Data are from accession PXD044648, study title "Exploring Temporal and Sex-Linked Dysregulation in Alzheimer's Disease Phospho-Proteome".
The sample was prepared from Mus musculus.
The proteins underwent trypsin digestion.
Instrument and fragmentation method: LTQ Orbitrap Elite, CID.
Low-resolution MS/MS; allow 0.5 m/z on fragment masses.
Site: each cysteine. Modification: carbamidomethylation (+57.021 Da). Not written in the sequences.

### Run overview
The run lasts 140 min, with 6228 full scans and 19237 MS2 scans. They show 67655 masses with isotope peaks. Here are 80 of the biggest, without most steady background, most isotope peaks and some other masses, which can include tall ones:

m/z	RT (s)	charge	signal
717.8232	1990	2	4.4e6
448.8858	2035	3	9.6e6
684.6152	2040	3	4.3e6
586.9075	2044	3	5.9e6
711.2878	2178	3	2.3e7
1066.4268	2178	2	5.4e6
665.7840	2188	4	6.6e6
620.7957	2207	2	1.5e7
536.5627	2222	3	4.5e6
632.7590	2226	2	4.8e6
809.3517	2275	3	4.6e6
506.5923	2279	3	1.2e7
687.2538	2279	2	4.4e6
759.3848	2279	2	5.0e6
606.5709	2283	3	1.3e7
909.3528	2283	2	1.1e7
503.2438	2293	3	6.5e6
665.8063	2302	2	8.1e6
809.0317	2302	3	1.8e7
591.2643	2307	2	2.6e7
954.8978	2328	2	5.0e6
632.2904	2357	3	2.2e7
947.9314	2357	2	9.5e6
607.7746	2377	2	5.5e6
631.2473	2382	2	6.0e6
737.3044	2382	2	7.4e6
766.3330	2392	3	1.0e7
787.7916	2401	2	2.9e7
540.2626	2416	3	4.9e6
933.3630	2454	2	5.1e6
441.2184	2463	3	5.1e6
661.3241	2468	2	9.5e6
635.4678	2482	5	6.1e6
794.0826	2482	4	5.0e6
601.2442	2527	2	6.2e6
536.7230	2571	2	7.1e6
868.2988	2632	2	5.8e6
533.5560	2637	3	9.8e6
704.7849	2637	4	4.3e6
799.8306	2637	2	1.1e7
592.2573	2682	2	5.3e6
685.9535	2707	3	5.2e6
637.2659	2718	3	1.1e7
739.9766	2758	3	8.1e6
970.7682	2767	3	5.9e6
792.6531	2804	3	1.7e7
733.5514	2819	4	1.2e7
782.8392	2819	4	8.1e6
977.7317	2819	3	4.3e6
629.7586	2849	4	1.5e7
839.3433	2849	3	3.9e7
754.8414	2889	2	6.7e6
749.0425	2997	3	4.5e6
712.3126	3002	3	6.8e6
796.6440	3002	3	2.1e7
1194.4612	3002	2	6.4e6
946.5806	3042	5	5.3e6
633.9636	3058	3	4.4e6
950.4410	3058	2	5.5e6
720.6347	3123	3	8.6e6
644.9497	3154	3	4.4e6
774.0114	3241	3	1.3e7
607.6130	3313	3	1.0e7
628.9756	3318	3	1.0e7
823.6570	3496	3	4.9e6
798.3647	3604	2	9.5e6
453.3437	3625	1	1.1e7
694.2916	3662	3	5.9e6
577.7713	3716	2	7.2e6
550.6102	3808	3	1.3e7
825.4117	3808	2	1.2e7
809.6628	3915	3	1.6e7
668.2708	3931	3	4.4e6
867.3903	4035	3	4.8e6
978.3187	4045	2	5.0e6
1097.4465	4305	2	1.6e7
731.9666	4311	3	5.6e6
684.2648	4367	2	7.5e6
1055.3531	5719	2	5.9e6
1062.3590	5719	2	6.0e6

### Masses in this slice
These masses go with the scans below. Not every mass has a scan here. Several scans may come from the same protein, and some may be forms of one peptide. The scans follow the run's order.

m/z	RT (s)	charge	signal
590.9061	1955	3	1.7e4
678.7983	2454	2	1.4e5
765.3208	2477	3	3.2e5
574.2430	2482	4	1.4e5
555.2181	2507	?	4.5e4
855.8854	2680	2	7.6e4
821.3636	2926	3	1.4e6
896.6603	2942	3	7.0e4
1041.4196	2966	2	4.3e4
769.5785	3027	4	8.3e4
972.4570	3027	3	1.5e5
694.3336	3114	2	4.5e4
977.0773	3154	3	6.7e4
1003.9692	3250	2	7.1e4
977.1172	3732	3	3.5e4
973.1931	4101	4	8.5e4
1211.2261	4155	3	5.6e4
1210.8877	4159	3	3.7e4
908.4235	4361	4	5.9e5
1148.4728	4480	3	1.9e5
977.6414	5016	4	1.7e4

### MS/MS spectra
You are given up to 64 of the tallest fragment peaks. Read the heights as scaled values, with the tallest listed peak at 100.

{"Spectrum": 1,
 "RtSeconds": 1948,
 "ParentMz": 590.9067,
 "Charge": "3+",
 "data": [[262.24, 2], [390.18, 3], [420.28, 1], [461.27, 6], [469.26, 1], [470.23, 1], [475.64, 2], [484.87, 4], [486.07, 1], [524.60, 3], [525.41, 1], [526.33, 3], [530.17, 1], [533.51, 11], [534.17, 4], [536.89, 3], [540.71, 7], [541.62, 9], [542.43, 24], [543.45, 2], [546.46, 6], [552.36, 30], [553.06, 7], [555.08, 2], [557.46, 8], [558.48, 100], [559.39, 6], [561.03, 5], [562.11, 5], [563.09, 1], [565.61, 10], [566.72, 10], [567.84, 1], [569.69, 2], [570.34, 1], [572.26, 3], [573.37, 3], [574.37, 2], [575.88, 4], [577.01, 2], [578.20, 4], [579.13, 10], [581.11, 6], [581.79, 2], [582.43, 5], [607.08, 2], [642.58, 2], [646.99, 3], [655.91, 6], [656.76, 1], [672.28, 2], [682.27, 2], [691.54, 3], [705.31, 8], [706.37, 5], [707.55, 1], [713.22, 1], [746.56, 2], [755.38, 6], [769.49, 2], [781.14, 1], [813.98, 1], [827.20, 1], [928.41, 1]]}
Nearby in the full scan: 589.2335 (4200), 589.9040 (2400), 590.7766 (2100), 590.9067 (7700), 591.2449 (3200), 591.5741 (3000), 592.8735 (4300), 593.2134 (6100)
Putative peptide: ERAAGGGGGS(ph)GEDEAQSR
Confidence in the match: 0.99
From: Golgi phosphoprotein 3 (Golph3, Q9CRA5)
Peak labels: 390.18 (y3+), 461.27 (y4+), 705.31 (y6+), 533.51 (b12++), 655.91 (b14++), 755.38 (b16++), 572.26 (y5-H2O+), 566.72 (y12-H3PO4++), 484.87 (b12-H3PO4++), 642.58 (b15-H3PO4++), 542.43 (b13-H3PO4++ or b6+), 558.48 (precursor-H3PO4+++)

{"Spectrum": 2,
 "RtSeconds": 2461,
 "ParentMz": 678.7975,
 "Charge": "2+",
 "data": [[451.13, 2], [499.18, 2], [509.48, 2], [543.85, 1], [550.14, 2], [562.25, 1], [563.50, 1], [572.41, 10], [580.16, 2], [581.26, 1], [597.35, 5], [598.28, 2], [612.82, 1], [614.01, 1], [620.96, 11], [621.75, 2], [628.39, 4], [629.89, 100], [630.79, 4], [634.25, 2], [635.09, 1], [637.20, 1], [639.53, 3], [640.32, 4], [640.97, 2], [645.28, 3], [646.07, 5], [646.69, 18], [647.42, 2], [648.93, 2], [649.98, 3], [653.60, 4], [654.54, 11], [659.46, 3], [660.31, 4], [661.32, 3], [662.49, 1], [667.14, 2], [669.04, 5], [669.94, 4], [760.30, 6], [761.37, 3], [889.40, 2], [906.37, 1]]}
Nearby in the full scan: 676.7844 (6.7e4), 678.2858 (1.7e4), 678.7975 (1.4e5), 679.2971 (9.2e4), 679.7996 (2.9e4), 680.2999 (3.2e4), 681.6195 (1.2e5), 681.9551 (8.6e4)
Putative peptide: DGS(ph)KEPIVEM(ox)R
Confidence in the match: 0.99
From: Neural cell adhesion molecule 2 (Ncam2, O35136)
Peak labels: 760.30 (y6+), 597.35 (b5+), 645.28 (y5-H2O+), 572.41 (y10-H3PO4++), 499.18 (b5-H3PO4+), 580.16 (b5-NH3+), 629.89 (precursor-H3PO4++), 581.26 (b5-NH3+ iso1), 598.28 (b5+ iso1), 761.37 (y6+ iso1)

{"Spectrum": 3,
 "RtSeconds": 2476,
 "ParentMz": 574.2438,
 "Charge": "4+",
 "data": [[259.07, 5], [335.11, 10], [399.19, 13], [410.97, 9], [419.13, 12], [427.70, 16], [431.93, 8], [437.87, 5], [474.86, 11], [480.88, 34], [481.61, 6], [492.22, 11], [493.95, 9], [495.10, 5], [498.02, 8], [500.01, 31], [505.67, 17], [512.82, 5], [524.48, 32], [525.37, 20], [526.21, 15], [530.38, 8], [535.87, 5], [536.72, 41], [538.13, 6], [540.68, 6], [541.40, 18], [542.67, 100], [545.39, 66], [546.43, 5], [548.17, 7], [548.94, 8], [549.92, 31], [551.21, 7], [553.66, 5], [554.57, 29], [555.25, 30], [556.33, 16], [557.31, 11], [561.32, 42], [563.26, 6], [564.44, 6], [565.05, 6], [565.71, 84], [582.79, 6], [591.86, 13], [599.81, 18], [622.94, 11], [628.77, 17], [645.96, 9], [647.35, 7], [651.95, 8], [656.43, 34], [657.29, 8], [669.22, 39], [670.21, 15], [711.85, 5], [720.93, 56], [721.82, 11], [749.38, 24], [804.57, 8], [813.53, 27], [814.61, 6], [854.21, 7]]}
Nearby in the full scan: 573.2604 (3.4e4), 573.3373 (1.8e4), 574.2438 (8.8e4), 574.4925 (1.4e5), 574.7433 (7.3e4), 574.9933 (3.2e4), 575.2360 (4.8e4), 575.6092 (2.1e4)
Putative peptide: WLHSGRGDDASEEGQNGSS(ph)PK
Confidence in the match: 0.85
Competing matches: WLHSGRGDDASEEGQNGS(ph)SPK (prob. 0.10)
The doubt is over which residue is modified.
From: Alpha-adducin (Add1, Q9QYC0)
Peak labels (top candidate): 555.25 (y5+), 669.22 (y6+), 335.11 (y6++), 399.19 (y7++), 427.70 (y8++), 492.22 (y9++), 524.48 (b4+), 512.82 (b9++), 656.43 (b12++), 720.93 (b13++), 749.38 (b14++), 500.01 (b14+++), 813.53 (b15++), 542.67 (b15+++), 551.21 (y11-H3PO4++), 563.26 (b5-H2O+), 804.57 (b15-H2O++), 549.92 (precursor-H3PO4++++), 670.21 (y6+ iso1)

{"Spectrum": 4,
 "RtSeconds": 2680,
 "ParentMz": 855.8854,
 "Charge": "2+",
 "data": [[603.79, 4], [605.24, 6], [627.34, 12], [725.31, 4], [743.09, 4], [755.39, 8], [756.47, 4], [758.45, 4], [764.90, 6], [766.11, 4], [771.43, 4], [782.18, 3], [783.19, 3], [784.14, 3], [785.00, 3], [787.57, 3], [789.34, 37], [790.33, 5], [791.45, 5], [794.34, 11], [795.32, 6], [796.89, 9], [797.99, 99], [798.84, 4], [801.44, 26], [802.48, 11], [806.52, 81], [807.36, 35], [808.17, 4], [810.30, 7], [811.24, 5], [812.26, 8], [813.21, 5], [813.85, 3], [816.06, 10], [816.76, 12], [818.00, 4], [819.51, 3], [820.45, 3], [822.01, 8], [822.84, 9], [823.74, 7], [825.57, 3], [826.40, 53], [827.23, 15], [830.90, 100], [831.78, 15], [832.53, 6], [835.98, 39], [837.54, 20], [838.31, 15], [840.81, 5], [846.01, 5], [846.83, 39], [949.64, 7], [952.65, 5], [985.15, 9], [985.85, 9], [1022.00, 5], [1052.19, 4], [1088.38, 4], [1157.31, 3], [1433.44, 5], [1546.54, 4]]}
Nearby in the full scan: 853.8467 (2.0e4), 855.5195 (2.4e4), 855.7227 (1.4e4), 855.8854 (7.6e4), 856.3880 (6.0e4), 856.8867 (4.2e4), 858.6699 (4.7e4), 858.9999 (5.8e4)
Putative peptide: EAAADRES(ph)PVSEEIK
Confidence in the match: 0.98
From: Lysosomal cholesterol signaling protein (Gpr155, A2AWR3)
Peak labels: 605.24 (y5+), 801.44 (y7+), 627.34 (y10++), 725.31 (b7-H2O+), 812.26 (b8-H3PO4+), 1088.38 (b10-H2O+), 1433.44 (b13-H2O+), 1546.54 (b14-H2O+), 806.52 (precursor-H3PO4++), 846.83 (precursor-H2O++), 802.48 (y7+ iso1), 813.21 (b8-H3PO4+ iso1)

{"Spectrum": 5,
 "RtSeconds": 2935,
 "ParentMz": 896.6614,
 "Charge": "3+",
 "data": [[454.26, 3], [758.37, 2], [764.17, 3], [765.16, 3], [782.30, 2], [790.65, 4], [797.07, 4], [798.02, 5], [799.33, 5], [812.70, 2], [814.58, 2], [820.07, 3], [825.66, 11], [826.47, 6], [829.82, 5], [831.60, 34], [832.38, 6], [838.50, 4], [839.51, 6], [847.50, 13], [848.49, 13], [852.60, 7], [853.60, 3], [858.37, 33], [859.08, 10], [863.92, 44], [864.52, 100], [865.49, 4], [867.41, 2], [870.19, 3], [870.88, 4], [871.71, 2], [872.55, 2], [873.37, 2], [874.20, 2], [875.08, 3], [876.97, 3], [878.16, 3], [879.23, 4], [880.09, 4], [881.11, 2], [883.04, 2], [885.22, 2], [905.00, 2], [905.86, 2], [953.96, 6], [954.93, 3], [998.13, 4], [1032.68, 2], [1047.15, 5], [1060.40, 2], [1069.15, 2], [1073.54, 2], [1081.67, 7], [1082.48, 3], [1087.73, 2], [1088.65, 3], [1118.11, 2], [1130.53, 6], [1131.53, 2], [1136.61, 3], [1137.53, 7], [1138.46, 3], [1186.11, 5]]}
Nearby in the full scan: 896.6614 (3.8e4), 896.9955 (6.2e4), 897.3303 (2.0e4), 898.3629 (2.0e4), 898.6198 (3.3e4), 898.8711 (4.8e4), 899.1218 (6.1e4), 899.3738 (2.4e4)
Putative peptide: NSVQS(ph)GES(ph)DS(ph)DEEEESREPPIK
Confidence in the match: 0.40
Competing matches: NS(ph)VQSGES(ph)DS(ph)DEEEESREPPIK (prob. 0.15); NSVQS(ph)GES(ph)DSDEEEES(ph)REPPIK (prob. 0.15); NS(ph)VQSGES(ph)DSDEEEES(ph)REPPIK (prob. 0.05)
The doubt is over which residue is modified.
From: E3 ubiquitin-protein ligase MYCBP2 (Mycbp2, Q7TPH6), if the peptide is right
Peak labels (top candidate): 454.26 (y4+), 953.96 (y15++), 1130.53 (y18++), 859.08 (y21+++), 782.30 (b7+), 858.37 (b14-H2O++), 863.92 (precursor-H3PO4+++)

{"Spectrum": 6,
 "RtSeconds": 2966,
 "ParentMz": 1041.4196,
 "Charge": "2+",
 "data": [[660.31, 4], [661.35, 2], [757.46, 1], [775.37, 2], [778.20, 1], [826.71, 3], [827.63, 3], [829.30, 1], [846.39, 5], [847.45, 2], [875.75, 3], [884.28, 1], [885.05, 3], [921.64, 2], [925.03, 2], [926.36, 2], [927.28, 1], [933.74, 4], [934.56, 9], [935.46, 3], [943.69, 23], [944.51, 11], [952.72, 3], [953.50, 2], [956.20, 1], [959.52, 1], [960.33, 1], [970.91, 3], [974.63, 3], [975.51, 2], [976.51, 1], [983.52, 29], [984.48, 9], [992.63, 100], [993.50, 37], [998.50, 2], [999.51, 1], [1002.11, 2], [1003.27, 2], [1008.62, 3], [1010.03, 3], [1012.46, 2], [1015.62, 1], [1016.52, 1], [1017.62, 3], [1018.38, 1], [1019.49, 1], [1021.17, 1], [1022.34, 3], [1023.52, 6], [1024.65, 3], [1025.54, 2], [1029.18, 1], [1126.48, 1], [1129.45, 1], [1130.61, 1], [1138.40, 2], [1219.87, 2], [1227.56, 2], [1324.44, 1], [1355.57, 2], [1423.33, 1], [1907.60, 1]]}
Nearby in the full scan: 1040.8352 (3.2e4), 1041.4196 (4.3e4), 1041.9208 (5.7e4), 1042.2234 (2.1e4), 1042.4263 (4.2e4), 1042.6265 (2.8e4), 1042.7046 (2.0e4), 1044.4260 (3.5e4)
Putative peptide: TDDVS(ph)EKTS(ph)LADQEEVR
Confidence in the match: 0.85
Competing matches: TDDVS(ph)EKT(ph)SLADQEEVR (prob. 0.10)
The doubt is over which residue is modified.
From: Phospholipid-transporting ATPase IA (Atp8a1, P70704)
Peak labels (top candidate): 660.31 (y5+), 775.37 (y6+), 846.39 (y7+), 1227.56 (y10+), 875.75 (y14++), 1129.45 (y10-H3PO4+), 1138.40 (b10-H3PO4+), 1324.44 (b12-H3PO4+), 992.63 (precursor-H3PO4++), 661.35 (y5+ iso1), 847.45 (y7+ iso1)

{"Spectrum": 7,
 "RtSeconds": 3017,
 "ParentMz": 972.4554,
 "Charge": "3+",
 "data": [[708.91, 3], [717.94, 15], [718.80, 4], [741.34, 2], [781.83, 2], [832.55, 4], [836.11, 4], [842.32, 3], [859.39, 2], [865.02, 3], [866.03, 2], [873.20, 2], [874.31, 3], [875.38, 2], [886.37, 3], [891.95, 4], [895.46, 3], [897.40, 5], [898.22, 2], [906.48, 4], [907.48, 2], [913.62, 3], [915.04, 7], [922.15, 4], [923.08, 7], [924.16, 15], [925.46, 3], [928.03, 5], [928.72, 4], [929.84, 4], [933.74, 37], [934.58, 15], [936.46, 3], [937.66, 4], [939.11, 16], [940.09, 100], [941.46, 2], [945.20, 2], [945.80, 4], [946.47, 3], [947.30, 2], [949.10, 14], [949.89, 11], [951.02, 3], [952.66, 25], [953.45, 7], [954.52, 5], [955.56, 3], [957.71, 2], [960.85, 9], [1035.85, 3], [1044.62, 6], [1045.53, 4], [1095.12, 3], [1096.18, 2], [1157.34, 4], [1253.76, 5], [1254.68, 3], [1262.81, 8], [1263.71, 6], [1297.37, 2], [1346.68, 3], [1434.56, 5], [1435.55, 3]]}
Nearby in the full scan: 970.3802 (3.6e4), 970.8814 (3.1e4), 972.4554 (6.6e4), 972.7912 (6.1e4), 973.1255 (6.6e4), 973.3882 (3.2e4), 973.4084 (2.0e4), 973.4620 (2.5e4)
Putative peptide: SHS(ph)PTHTPTPETKPPTEDELHQQIK
Confidence in the match: 0.70
Competing matches: S(ph)HSPTHTPTPETKPPTEDELHQQIK (prob. 0.20)
The doubt is over which residue is modified.
From: Regulator of G-protein signaling 7 (Rgs7, O54829)
Peak labels (top candidate): 895.46 (y7+), 717.94 (y12++), 1262.81 (y22++), 925.46 (b8+), 924.16 (b24+++), 940.09 (precursor-H3PO4+++)

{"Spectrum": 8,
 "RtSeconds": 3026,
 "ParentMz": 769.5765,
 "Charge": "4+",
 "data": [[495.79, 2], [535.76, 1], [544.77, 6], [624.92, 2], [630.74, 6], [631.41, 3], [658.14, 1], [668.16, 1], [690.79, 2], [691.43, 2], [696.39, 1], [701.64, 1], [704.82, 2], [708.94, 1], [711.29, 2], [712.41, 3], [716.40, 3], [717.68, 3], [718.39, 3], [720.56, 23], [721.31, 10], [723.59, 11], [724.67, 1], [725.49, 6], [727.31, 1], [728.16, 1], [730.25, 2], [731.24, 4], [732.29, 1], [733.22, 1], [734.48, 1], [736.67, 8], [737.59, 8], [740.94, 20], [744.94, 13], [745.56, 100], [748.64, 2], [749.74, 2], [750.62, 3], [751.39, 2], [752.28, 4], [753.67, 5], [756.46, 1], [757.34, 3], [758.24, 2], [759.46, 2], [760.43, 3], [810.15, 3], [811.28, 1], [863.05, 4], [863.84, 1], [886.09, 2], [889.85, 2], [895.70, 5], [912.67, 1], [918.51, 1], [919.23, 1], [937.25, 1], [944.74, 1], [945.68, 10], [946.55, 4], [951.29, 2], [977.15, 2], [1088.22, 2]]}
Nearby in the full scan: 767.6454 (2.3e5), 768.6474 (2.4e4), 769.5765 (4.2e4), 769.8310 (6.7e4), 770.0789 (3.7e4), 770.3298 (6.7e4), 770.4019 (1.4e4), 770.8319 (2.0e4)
Putative peptide: not identified

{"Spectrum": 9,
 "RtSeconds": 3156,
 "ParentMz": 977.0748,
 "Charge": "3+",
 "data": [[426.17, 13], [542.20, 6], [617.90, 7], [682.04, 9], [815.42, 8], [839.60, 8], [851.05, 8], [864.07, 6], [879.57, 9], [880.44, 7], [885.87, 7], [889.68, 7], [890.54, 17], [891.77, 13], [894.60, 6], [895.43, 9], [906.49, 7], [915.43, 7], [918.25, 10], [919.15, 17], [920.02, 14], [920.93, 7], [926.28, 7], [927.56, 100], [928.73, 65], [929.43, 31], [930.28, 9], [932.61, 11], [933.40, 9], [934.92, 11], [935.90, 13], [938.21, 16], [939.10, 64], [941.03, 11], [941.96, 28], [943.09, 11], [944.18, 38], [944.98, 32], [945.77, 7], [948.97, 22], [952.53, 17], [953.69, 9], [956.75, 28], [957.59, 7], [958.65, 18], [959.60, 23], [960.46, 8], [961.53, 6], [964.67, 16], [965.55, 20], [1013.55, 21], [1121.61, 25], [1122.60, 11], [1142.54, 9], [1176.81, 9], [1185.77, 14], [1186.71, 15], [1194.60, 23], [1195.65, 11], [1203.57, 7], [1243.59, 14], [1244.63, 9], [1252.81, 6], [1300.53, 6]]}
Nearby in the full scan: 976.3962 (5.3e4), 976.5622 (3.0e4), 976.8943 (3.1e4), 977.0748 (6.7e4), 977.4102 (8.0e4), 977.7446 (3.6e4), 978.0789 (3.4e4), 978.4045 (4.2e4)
Putative peptide: QSDLDESESCTAEDGATSRPLSS(ph)PPGR
Confidence in the match: 0.80
Competing matches: QSDLDESESCTAEDGATSRPLS(ph)SPPGR (prob. 0.15)
The doubt is over which residue is modified.
From: Adhesion G protein-coupled receptor L1 (Adgrl1, Q80TR1)
Peak labels (top candidate): 426.17 (y4+), 617.90 (y11++), 682.04 (y13++), 1013.55 (y19++), 1121.61 (y21++), 964.67 (y19-H3PO4++), 1194.60 (y23-H3PO4++), 542.20 (b5-NH3+), 1203.57 (b23-H3PO4++), 839.60 (y16++ or b16-H2O++), 1243.59 (y23++ or b23-H2O++), 944.18 (precursor-H3PO4+++)

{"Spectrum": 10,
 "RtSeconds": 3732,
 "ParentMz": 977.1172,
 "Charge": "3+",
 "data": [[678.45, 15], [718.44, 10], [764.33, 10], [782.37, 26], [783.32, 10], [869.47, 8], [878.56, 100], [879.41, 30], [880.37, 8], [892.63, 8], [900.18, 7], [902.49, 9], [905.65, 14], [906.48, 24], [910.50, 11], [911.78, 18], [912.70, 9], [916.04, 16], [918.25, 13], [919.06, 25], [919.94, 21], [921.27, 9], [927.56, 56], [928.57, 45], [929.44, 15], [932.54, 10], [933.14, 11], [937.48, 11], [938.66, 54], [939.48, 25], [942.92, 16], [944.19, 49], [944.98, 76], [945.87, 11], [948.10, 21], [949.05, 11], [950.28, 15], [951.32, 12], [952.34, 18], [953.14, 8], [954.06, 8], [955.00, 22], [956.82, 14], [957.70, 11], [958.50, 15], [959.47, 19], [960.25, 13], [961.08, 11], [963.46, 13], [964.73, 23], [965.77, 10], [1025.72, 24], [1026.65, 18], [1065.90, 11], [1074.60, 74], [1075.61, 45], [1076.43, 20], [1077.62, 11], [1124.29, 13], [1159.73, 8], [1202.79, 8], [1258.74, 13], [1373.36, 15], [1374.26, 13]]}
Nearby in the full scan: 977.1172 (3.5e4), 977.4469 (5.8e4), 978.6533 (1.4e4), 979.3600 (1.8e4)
Putative peptide: SPPDQSAVPNT(ph)PPSTPVKLEEAGDGCAK
Confidence in the match: 0.70
Competing matches: SPPDQSAVPNTPPST(ph)PVKLEEAGDGCAK (prob. 0.10); SPPDQSAVPNTPPS(ph)TPVKLEEAGDGCAK (prob. 0.05)
The doubt is over which residue is modified.
From: a variant or close relative of Alpha-adducin (Add1, Q9QYC0)
Peak labels (top candidate): 878.56 (y17++), 1074.60 (y20++), 1124.29 (y21++), 1159.73 (y22++), 1373.36 (y26++), 782.37 (b8+), 869.47 (y17-H2O++), 764.33 (b8-H2O+), 944.19 (precursor-H3PO4+++), 783.32 (b8+ iso1)

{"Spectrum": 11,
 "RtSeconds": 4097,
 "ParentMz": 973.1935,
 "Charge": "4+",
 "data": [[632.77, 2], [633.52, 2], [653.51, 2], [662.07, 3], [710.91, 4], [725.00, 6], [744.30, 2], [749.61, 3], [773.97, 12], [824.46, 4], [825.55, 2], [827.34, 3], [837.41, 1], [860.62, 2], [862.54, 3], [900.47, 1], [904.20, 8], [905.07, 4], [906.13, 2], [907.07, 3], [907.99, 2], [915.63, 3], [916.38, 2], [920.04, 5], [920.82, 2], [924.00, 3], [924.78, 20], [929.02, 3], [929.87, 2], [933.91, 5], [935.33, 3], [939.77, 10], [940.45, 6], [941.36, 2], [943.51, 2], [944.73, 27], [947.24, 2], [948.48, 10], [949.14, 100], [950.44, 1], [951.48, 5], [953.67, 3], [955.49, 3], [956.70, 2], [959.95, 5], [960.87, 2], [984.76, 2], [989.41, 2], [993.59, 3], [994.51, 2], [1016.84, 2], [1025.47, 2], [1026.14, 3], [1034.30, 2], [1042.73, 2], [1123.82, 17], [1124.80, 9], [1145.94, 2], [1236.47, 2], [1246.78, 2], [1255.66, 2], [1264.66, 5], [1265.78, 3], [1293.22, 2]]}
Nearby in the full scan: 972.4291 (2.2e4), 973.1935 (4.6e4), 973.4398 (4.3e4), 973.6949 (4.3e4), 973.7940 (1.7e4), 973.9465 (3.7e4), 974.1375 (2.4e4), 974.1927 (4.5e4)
Putative peptide: TEDERIT(ph)NHEDGS(ph)PVNEPNETTPLTEPEKLPLK
Confidence in the match: 0.65
Competing matches: T(ph)EDERITNHEDGS(ph)PVNEPNETTPLTEPEKLPLK (prob. 0.20)
The doubt is over which residue is modified.
From: Neural cell adhesion molecule 2 (Ncam2, O35136)
Peak labels (top candidate): 824.46 (y7+), 953.67 (y8+), 904.20 (y16++), 1123.82 (y20++), 827.34 (b7-H3PO4+), 773.97 (b13-H3PO4++), 929.02 (b16-H3PO4++), 993.59 (b17-H3PO4++), 949.14 (precursor-H3PO4++++), 825.55 (y7+ iso1)

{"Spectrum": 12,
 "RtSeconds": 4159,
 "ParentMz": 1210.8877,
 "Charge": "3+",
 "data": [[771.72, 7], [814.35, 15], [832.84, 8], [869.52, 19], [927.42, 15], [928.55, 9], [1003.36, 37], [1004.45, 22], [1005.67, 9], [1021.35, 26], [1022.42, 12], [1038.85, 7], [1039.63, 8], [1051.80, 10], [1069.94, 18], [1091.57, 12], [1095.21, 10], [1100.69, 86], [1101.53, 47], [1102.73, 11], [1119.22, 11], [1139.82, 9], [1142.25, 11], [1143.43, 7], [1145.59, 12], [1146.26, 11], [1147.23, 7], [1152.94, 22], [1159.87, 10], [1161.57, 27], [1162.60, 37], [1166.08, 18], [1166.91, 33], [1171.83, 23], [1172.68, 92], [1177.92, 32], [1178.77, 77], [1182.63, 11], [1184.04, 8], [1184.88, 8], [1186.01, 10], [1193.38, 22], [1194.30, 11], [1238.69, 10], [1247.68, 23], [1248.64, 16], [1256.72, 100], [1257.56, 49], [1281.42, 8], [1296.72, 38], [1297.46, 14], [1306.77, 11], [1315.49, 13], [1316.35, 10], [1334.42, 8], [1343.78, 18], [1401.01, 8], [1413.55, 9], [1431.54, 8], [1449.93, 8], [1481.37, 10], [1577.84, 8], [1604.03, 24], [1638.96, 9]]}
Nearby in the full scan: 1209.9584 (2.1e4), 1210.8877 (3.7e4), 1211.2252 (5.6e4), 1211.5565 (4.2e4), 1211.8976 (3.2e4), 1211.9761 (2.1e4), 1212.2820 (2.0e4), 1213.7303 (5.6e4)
Putative peptide: EKS(ph)PPDQSAVPNTPPST(ph)PVKLEEDLPQEPTSR
Confidence in the match: 0.45
Competing matches: EKS(ph)PPDQSAVPNTPPS(ph)TPVKLEEDLPQEPTSR (prob. 0.25); EKSPPDQS(ph)AVPNTPPST(ph)PVKLEEDLPQEPTSR (prob. 0.05)
The doubt is over which residue is modified.
From: Alpha-adducin (Add1, Q9QYC0), if the peptide is right
Peak labels (top candidate): 814.35 (y7+), 927.42 (y8+), 1100.69 (y19++), 1256.72 (y22++), 1604.03 (y29++), 1431.54 (b13+), 1166.08 (b21++), 1021.35 (b10-H3PO4+), 1343.78 (b24-H2O++), 869.52 (y15++ or b24-H3PO4+++), 1413.55 (y12+ or b13-H2O+), 1177.92 (precursor-H3PO4+++), 928.55 (y8+ iso1), 1022.42 (b10-H3PO4+ iso1)

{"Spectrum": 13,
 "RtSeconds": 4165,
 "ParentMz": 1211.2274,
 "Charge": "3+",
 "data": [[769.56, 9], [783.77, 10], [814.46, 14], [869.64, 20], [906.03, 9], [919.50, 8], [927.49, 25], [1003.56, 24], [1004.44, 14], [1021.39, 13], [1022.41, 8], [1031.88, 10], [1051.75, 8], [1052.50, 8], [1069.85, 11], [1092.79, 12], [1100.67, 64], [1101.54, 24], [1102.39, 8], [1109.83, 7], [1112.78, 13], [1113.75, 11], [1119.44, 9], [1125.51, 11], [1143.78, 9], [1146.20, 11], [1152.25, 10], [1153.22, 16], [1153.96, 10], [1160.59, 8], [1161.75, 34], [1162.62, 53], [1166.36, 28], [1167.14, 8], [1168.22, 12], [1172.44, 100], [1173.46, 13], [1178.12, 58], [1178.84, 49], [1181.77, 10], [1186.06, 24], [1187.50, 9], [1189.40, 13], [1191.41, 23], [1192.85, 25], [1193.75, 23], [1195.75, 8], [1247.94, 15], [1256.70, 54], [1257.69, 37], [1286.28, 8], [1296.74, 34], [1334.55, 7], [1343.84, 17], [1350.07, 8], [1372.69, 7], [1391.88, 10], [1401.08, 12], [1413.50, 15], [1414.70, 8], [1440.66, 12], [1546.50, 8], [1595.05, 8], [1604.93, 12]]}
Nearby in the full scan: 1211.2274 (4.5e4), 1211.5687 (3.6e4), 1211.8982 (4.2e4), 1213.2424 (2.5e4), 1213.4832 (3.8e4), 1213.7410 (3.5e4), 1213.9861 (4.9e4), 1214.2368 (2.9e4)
Putative peptide: EKS(ph)PPDQSAVPNTPPST(ph)PVKLEEDLPQEPTSR isolated at M+1
Confidence in the match: 0.40
Competing matches: EKS(ph)PPDQSAVPNTPPS(ph)TPVKLEEDLPQEPTSR isolated at M+1 (prob. 0.20); EKSPPDQS(ph)AVPNTPPST(ph)PVKLEEDLPQEPTSR isolated at M+1 (prob. 0.15); EKSPPDQS(ph)AVPNTPPS(ph)TPVKLEEDLPQEPTSR isolated at M+1 (prob. 0.10)
The doubt is over which residue is modified.
From: Alpha-adducin (Add1, Q9QYC0)
Peak labels (top candidate): 814.46 (y7+), 927.49 (y8+), 1100.67 (y19++), 1256.70 (y22++), 1069.85 (y29+++), 1125.51 (y30+++), 1168.22 (y31+++), 1119.44 (b10+), 1109.83 (b20++), 1166.36 (b21++), 1021.39 (b10-H3PO4+), 1181.77 (b22-H3PO4++), 1286.28 (b23-H2O++), 869.64 (y15++ or b24-H3PO4+++), 1413.50 (y12+ or b13-H2O+), 1178.12 (precursor-H3PO4+++), 1022.41 (b10-H3PO4+ iso1)

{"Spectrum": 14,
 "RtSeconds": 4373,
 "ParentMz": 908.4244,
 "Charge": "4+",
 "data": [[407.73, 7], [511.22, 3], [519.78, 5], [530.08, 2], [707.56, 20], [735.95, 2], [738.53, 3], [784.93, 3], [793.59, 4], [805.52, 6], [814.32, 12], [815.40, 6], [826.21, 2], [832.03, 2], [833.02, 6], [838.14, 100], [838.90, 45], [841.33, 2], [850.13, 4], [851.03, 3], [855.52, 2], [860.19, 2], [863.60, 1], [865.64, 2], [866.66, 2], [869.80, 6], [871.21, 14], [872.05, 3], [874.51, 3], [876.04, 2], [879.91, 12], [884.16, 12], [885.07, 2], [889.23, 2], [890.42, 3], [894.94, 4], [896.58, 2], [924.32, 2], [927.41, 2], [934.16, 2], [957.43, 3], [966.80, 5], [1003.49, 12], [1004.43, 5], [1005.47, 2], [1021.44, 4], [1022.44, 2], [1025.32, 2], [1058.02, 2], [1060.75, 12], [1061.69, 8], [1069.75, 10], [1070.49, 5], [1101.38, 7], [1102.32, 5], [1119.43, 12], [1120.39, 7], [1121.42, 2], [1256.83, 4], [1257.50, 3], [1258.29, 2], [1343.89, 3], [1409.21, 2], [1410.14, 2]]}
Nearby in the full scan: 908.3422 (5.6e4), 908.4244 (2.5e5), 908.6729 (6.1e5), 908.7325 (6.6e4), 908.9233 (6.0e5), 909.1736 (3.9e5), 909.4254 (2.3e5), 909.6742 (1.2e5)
Putative peptide: EKS(ph)PPDQSAVPNT(ph)PPSTPVKLEEDLPQEPTSR
Confidence in the match: 0.35
Competing matches: EKS(ph)PPDQSAVPNTPPST(ph)PVKLEEDLPQEPTSR (prob. 0.25); EKS(ph)PPDQSAVPNTPPS(ph)TPVKLEEDLPQEPTSR (prob. 0.10); EKSPPDQS(ph)AVPNT(ph)PPSTPVKLEEDLPQEPTSR (prob. 0.05)
The doubt is over which residue is modified.
From: Alpha-adducin (Add1, Q9QYC0), if the peptide is right
Peak labels (top candidate): 814.32 (y7+), 407.73 (y7++), 1256.83 (y22++), 838.14 (y22+++), 871.21 (y23+++), 1069.75 (y29+++), 1119.43 (b10+), 1021.44 (b10-H3PO4+), 1060.75 (y19++ or b20-H3PO4++), 884.16 (precursor-H3PO4++++), 815.40 (y7+ iso1), 1022.44 (b10-H3PO4+ iso1), 1120.39 (b10+ iso1)

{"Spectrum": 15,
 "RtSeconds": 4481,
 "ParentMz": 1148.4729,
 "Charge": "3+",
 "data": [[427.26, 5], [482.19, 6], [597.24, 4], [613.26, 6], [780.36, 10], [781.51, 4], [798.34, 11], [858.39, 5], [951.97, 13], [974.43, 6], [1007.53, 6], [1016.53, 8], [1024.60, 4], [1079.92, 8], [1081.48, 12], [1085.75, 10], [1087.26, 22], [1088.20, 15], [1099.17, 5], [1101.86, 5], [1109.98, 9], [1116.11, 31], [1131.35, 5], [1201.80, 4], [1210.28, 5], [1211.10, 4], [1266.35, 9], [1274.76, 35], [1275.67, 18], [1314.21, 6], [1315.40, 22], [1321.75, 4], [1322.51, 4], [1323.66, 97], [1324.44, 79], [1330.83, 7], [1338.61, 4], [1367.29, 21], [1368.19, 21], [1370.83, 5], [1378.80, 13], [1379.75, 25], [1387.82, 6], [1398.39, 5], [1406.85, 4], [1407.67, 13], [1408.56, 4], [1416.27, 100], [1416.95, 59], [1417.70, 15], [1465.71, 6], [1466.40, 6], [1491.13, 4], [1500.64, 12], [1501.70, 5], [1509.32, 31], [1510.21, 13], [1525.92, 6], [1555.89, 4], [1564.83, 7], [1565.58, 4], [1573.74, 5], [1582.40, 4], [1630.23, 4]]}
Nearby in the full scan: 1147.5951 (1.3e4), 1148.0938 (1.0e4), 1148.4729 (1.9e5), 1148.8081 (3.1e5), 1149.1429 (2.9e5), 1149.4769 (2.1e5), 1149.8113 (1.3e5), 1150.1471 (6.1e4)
Putative peptide: IALESVGQPEEQMESGNCS(ph)GGDDDWTHLSSK
Confidence in the match: 0.30
Competing matches: IALESVGQPEEQMES(ph)GNCSGGDDDWTHLSSK (prob. 0.25); IALESVGQPEEQMESGNCSGGDDDWTHLSS(ph)K (prob. 0.20); IALESVGQPEEQMESGNCSGGDDDWTHLS(ph)SK (prob. 0.10)
The doubt is over which residue is modified.
From: Sequestosome-1 (Sqstm1, Q64337)
Peak labels (top candidate): 858.39 (y7+), 951.97 (y17++), 1016.53 (y18++), 1323.66 (y23++), 1416.27 (y25++), 1465.71 (y26++), 1509.32 (y27++), 1573.74 (y28++), 1630.23 (y29++), 1087.26 (y29+++), 427.26 (b4+), 613.26 (b6+), 798.34 (b8+), 1024.60 (b10+), 1338.61 (y24-H3PO4++), 1378.80 (y24-H2O++), 1367.29 (y25-H3PO4++), 1416.95 (y26-H3PO4++), 780.36 (b8-H2O+), 1266.35 (y22-H2O++ or y22-NH3++), 1274.76 (y22++ or y23-H3PO4++), 1116.11 (precursor-H3PO4+++)

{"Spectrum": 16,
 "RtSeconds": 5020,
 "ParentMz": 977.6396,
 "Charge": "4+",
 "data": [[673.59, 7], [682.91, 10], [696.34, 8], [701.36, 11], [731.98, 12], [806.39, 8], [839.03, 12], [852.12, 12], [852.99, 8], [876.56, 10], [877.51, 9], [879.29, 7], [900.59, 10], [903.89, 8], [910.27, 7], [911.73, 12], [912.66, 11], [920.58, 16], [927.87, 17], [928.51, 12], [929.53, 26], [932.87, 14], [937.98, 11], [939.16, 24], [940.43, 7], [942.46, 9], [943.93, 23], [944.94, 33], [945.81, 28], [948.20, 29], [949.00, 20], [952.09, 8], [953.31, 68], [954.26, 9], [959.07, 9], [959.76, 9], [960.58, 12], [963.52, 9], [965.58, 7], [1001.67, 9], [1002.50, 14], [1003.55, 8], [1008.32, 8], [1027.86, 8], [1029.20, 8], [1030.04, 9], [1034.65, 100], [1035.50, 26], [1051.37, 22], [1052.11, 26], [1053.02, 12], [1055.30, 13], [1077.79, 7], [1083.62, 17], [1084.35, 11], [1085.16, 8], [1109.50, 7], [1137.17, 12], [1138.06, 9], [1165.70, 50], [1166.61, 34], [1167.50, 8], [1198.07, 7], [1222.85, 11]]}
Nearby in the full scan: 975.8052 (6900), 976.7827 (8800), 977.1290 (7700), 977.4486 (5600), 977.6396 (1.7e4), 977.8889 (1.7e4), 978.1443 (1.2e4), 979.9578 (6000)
Putative peptide: no confident match

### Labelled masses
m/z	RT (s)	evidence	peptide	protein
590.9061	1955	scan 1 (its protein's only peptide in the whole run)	ERAAGGGGGS(ph)GEDEAQSR	Golph3 (rests on one peptide)
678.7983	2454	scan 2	DGS(ph)KEPIVEM(ox)R	Ncam2
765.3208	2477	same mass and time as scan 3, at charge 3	WLHSGRGDDASEEGQNGSS(ph)PK (site uncertain)	Add1
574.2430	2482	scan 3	WLHSGRGDDASEEGQNGSS(ph)PK (site uncertain)	Add1
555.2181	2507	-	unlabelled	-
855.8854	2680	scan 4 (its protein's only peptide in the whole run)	EAAADRES(ph)PVSEEIK	Gpr155 (rests on one peptide)
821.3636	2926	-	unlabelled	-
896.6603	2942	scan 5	NSVQS(ph)GES(ph)DS(ph)DEEEESREPPIK (only a guess)	Mycbp2, if the peptide is right
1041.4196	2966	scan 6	TDDVS(ph)EKTS(ph)LADQEEVR (site uncertain)	Atp8a1
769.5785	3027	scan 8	unlabelled	-
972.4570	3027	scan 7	SHS(ph)PTHTPTPETKPPTEDELHQQIK (site uncertain)	Rgs7
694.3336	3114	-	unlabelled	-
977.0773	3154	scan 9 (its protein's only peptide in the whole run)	QSDLDESESCTAEDGATSRPLSS(ph)PPGR (site uncertain)	Adgrl1 (rests on one peptide)
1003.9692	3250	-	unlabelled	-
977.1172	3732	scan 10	SPPDQSAVPNT(ph)PPSTPVKLEEAGDGCAK (site uncertain)	a variant or close relative of Add1
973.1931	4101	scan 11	TEDERIT(ph)NHEDGS(ph)PVNEPNETTPLTEPEKLPLK (site uncertain)	Ncam2
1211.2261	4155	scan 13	EKS(ph)PPDQSAVPNTPPST(ph)PVKLEEDLPQEPTSR isolated at M+1 (site uncertain)	Add1
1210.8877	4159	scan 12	EKS(ph)PPDQSAVPNTPPST(ph)PVKLEEDLPQEPTSR (only a guess)	Add1, if the peptide is right
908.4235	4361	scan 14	EKS(ph)PPDQSAVPNT(ph)PPSTPVKLEEDLPQEPTSR (only a guess)	Add1, if the peptide is right
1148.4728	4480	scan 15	IALESVGQPEEQMESGNCS(ph)GGDDDWTHLSSK (site uncertain)	Sqstm1
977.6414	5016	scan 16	unlabelled	-

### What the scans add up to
- Scans 2 and 11: 2 peptides of Neural cell adhesion molecule 2 (Ncam2, O35136). These scans cover residues 763-806 of its 837 residues.
- Scans 3, 10 and 13: 3 peptides of Alpha-adducin (Add1, Q9QYC0) or of its close relatives. Scans 12 and 14 may belong here too.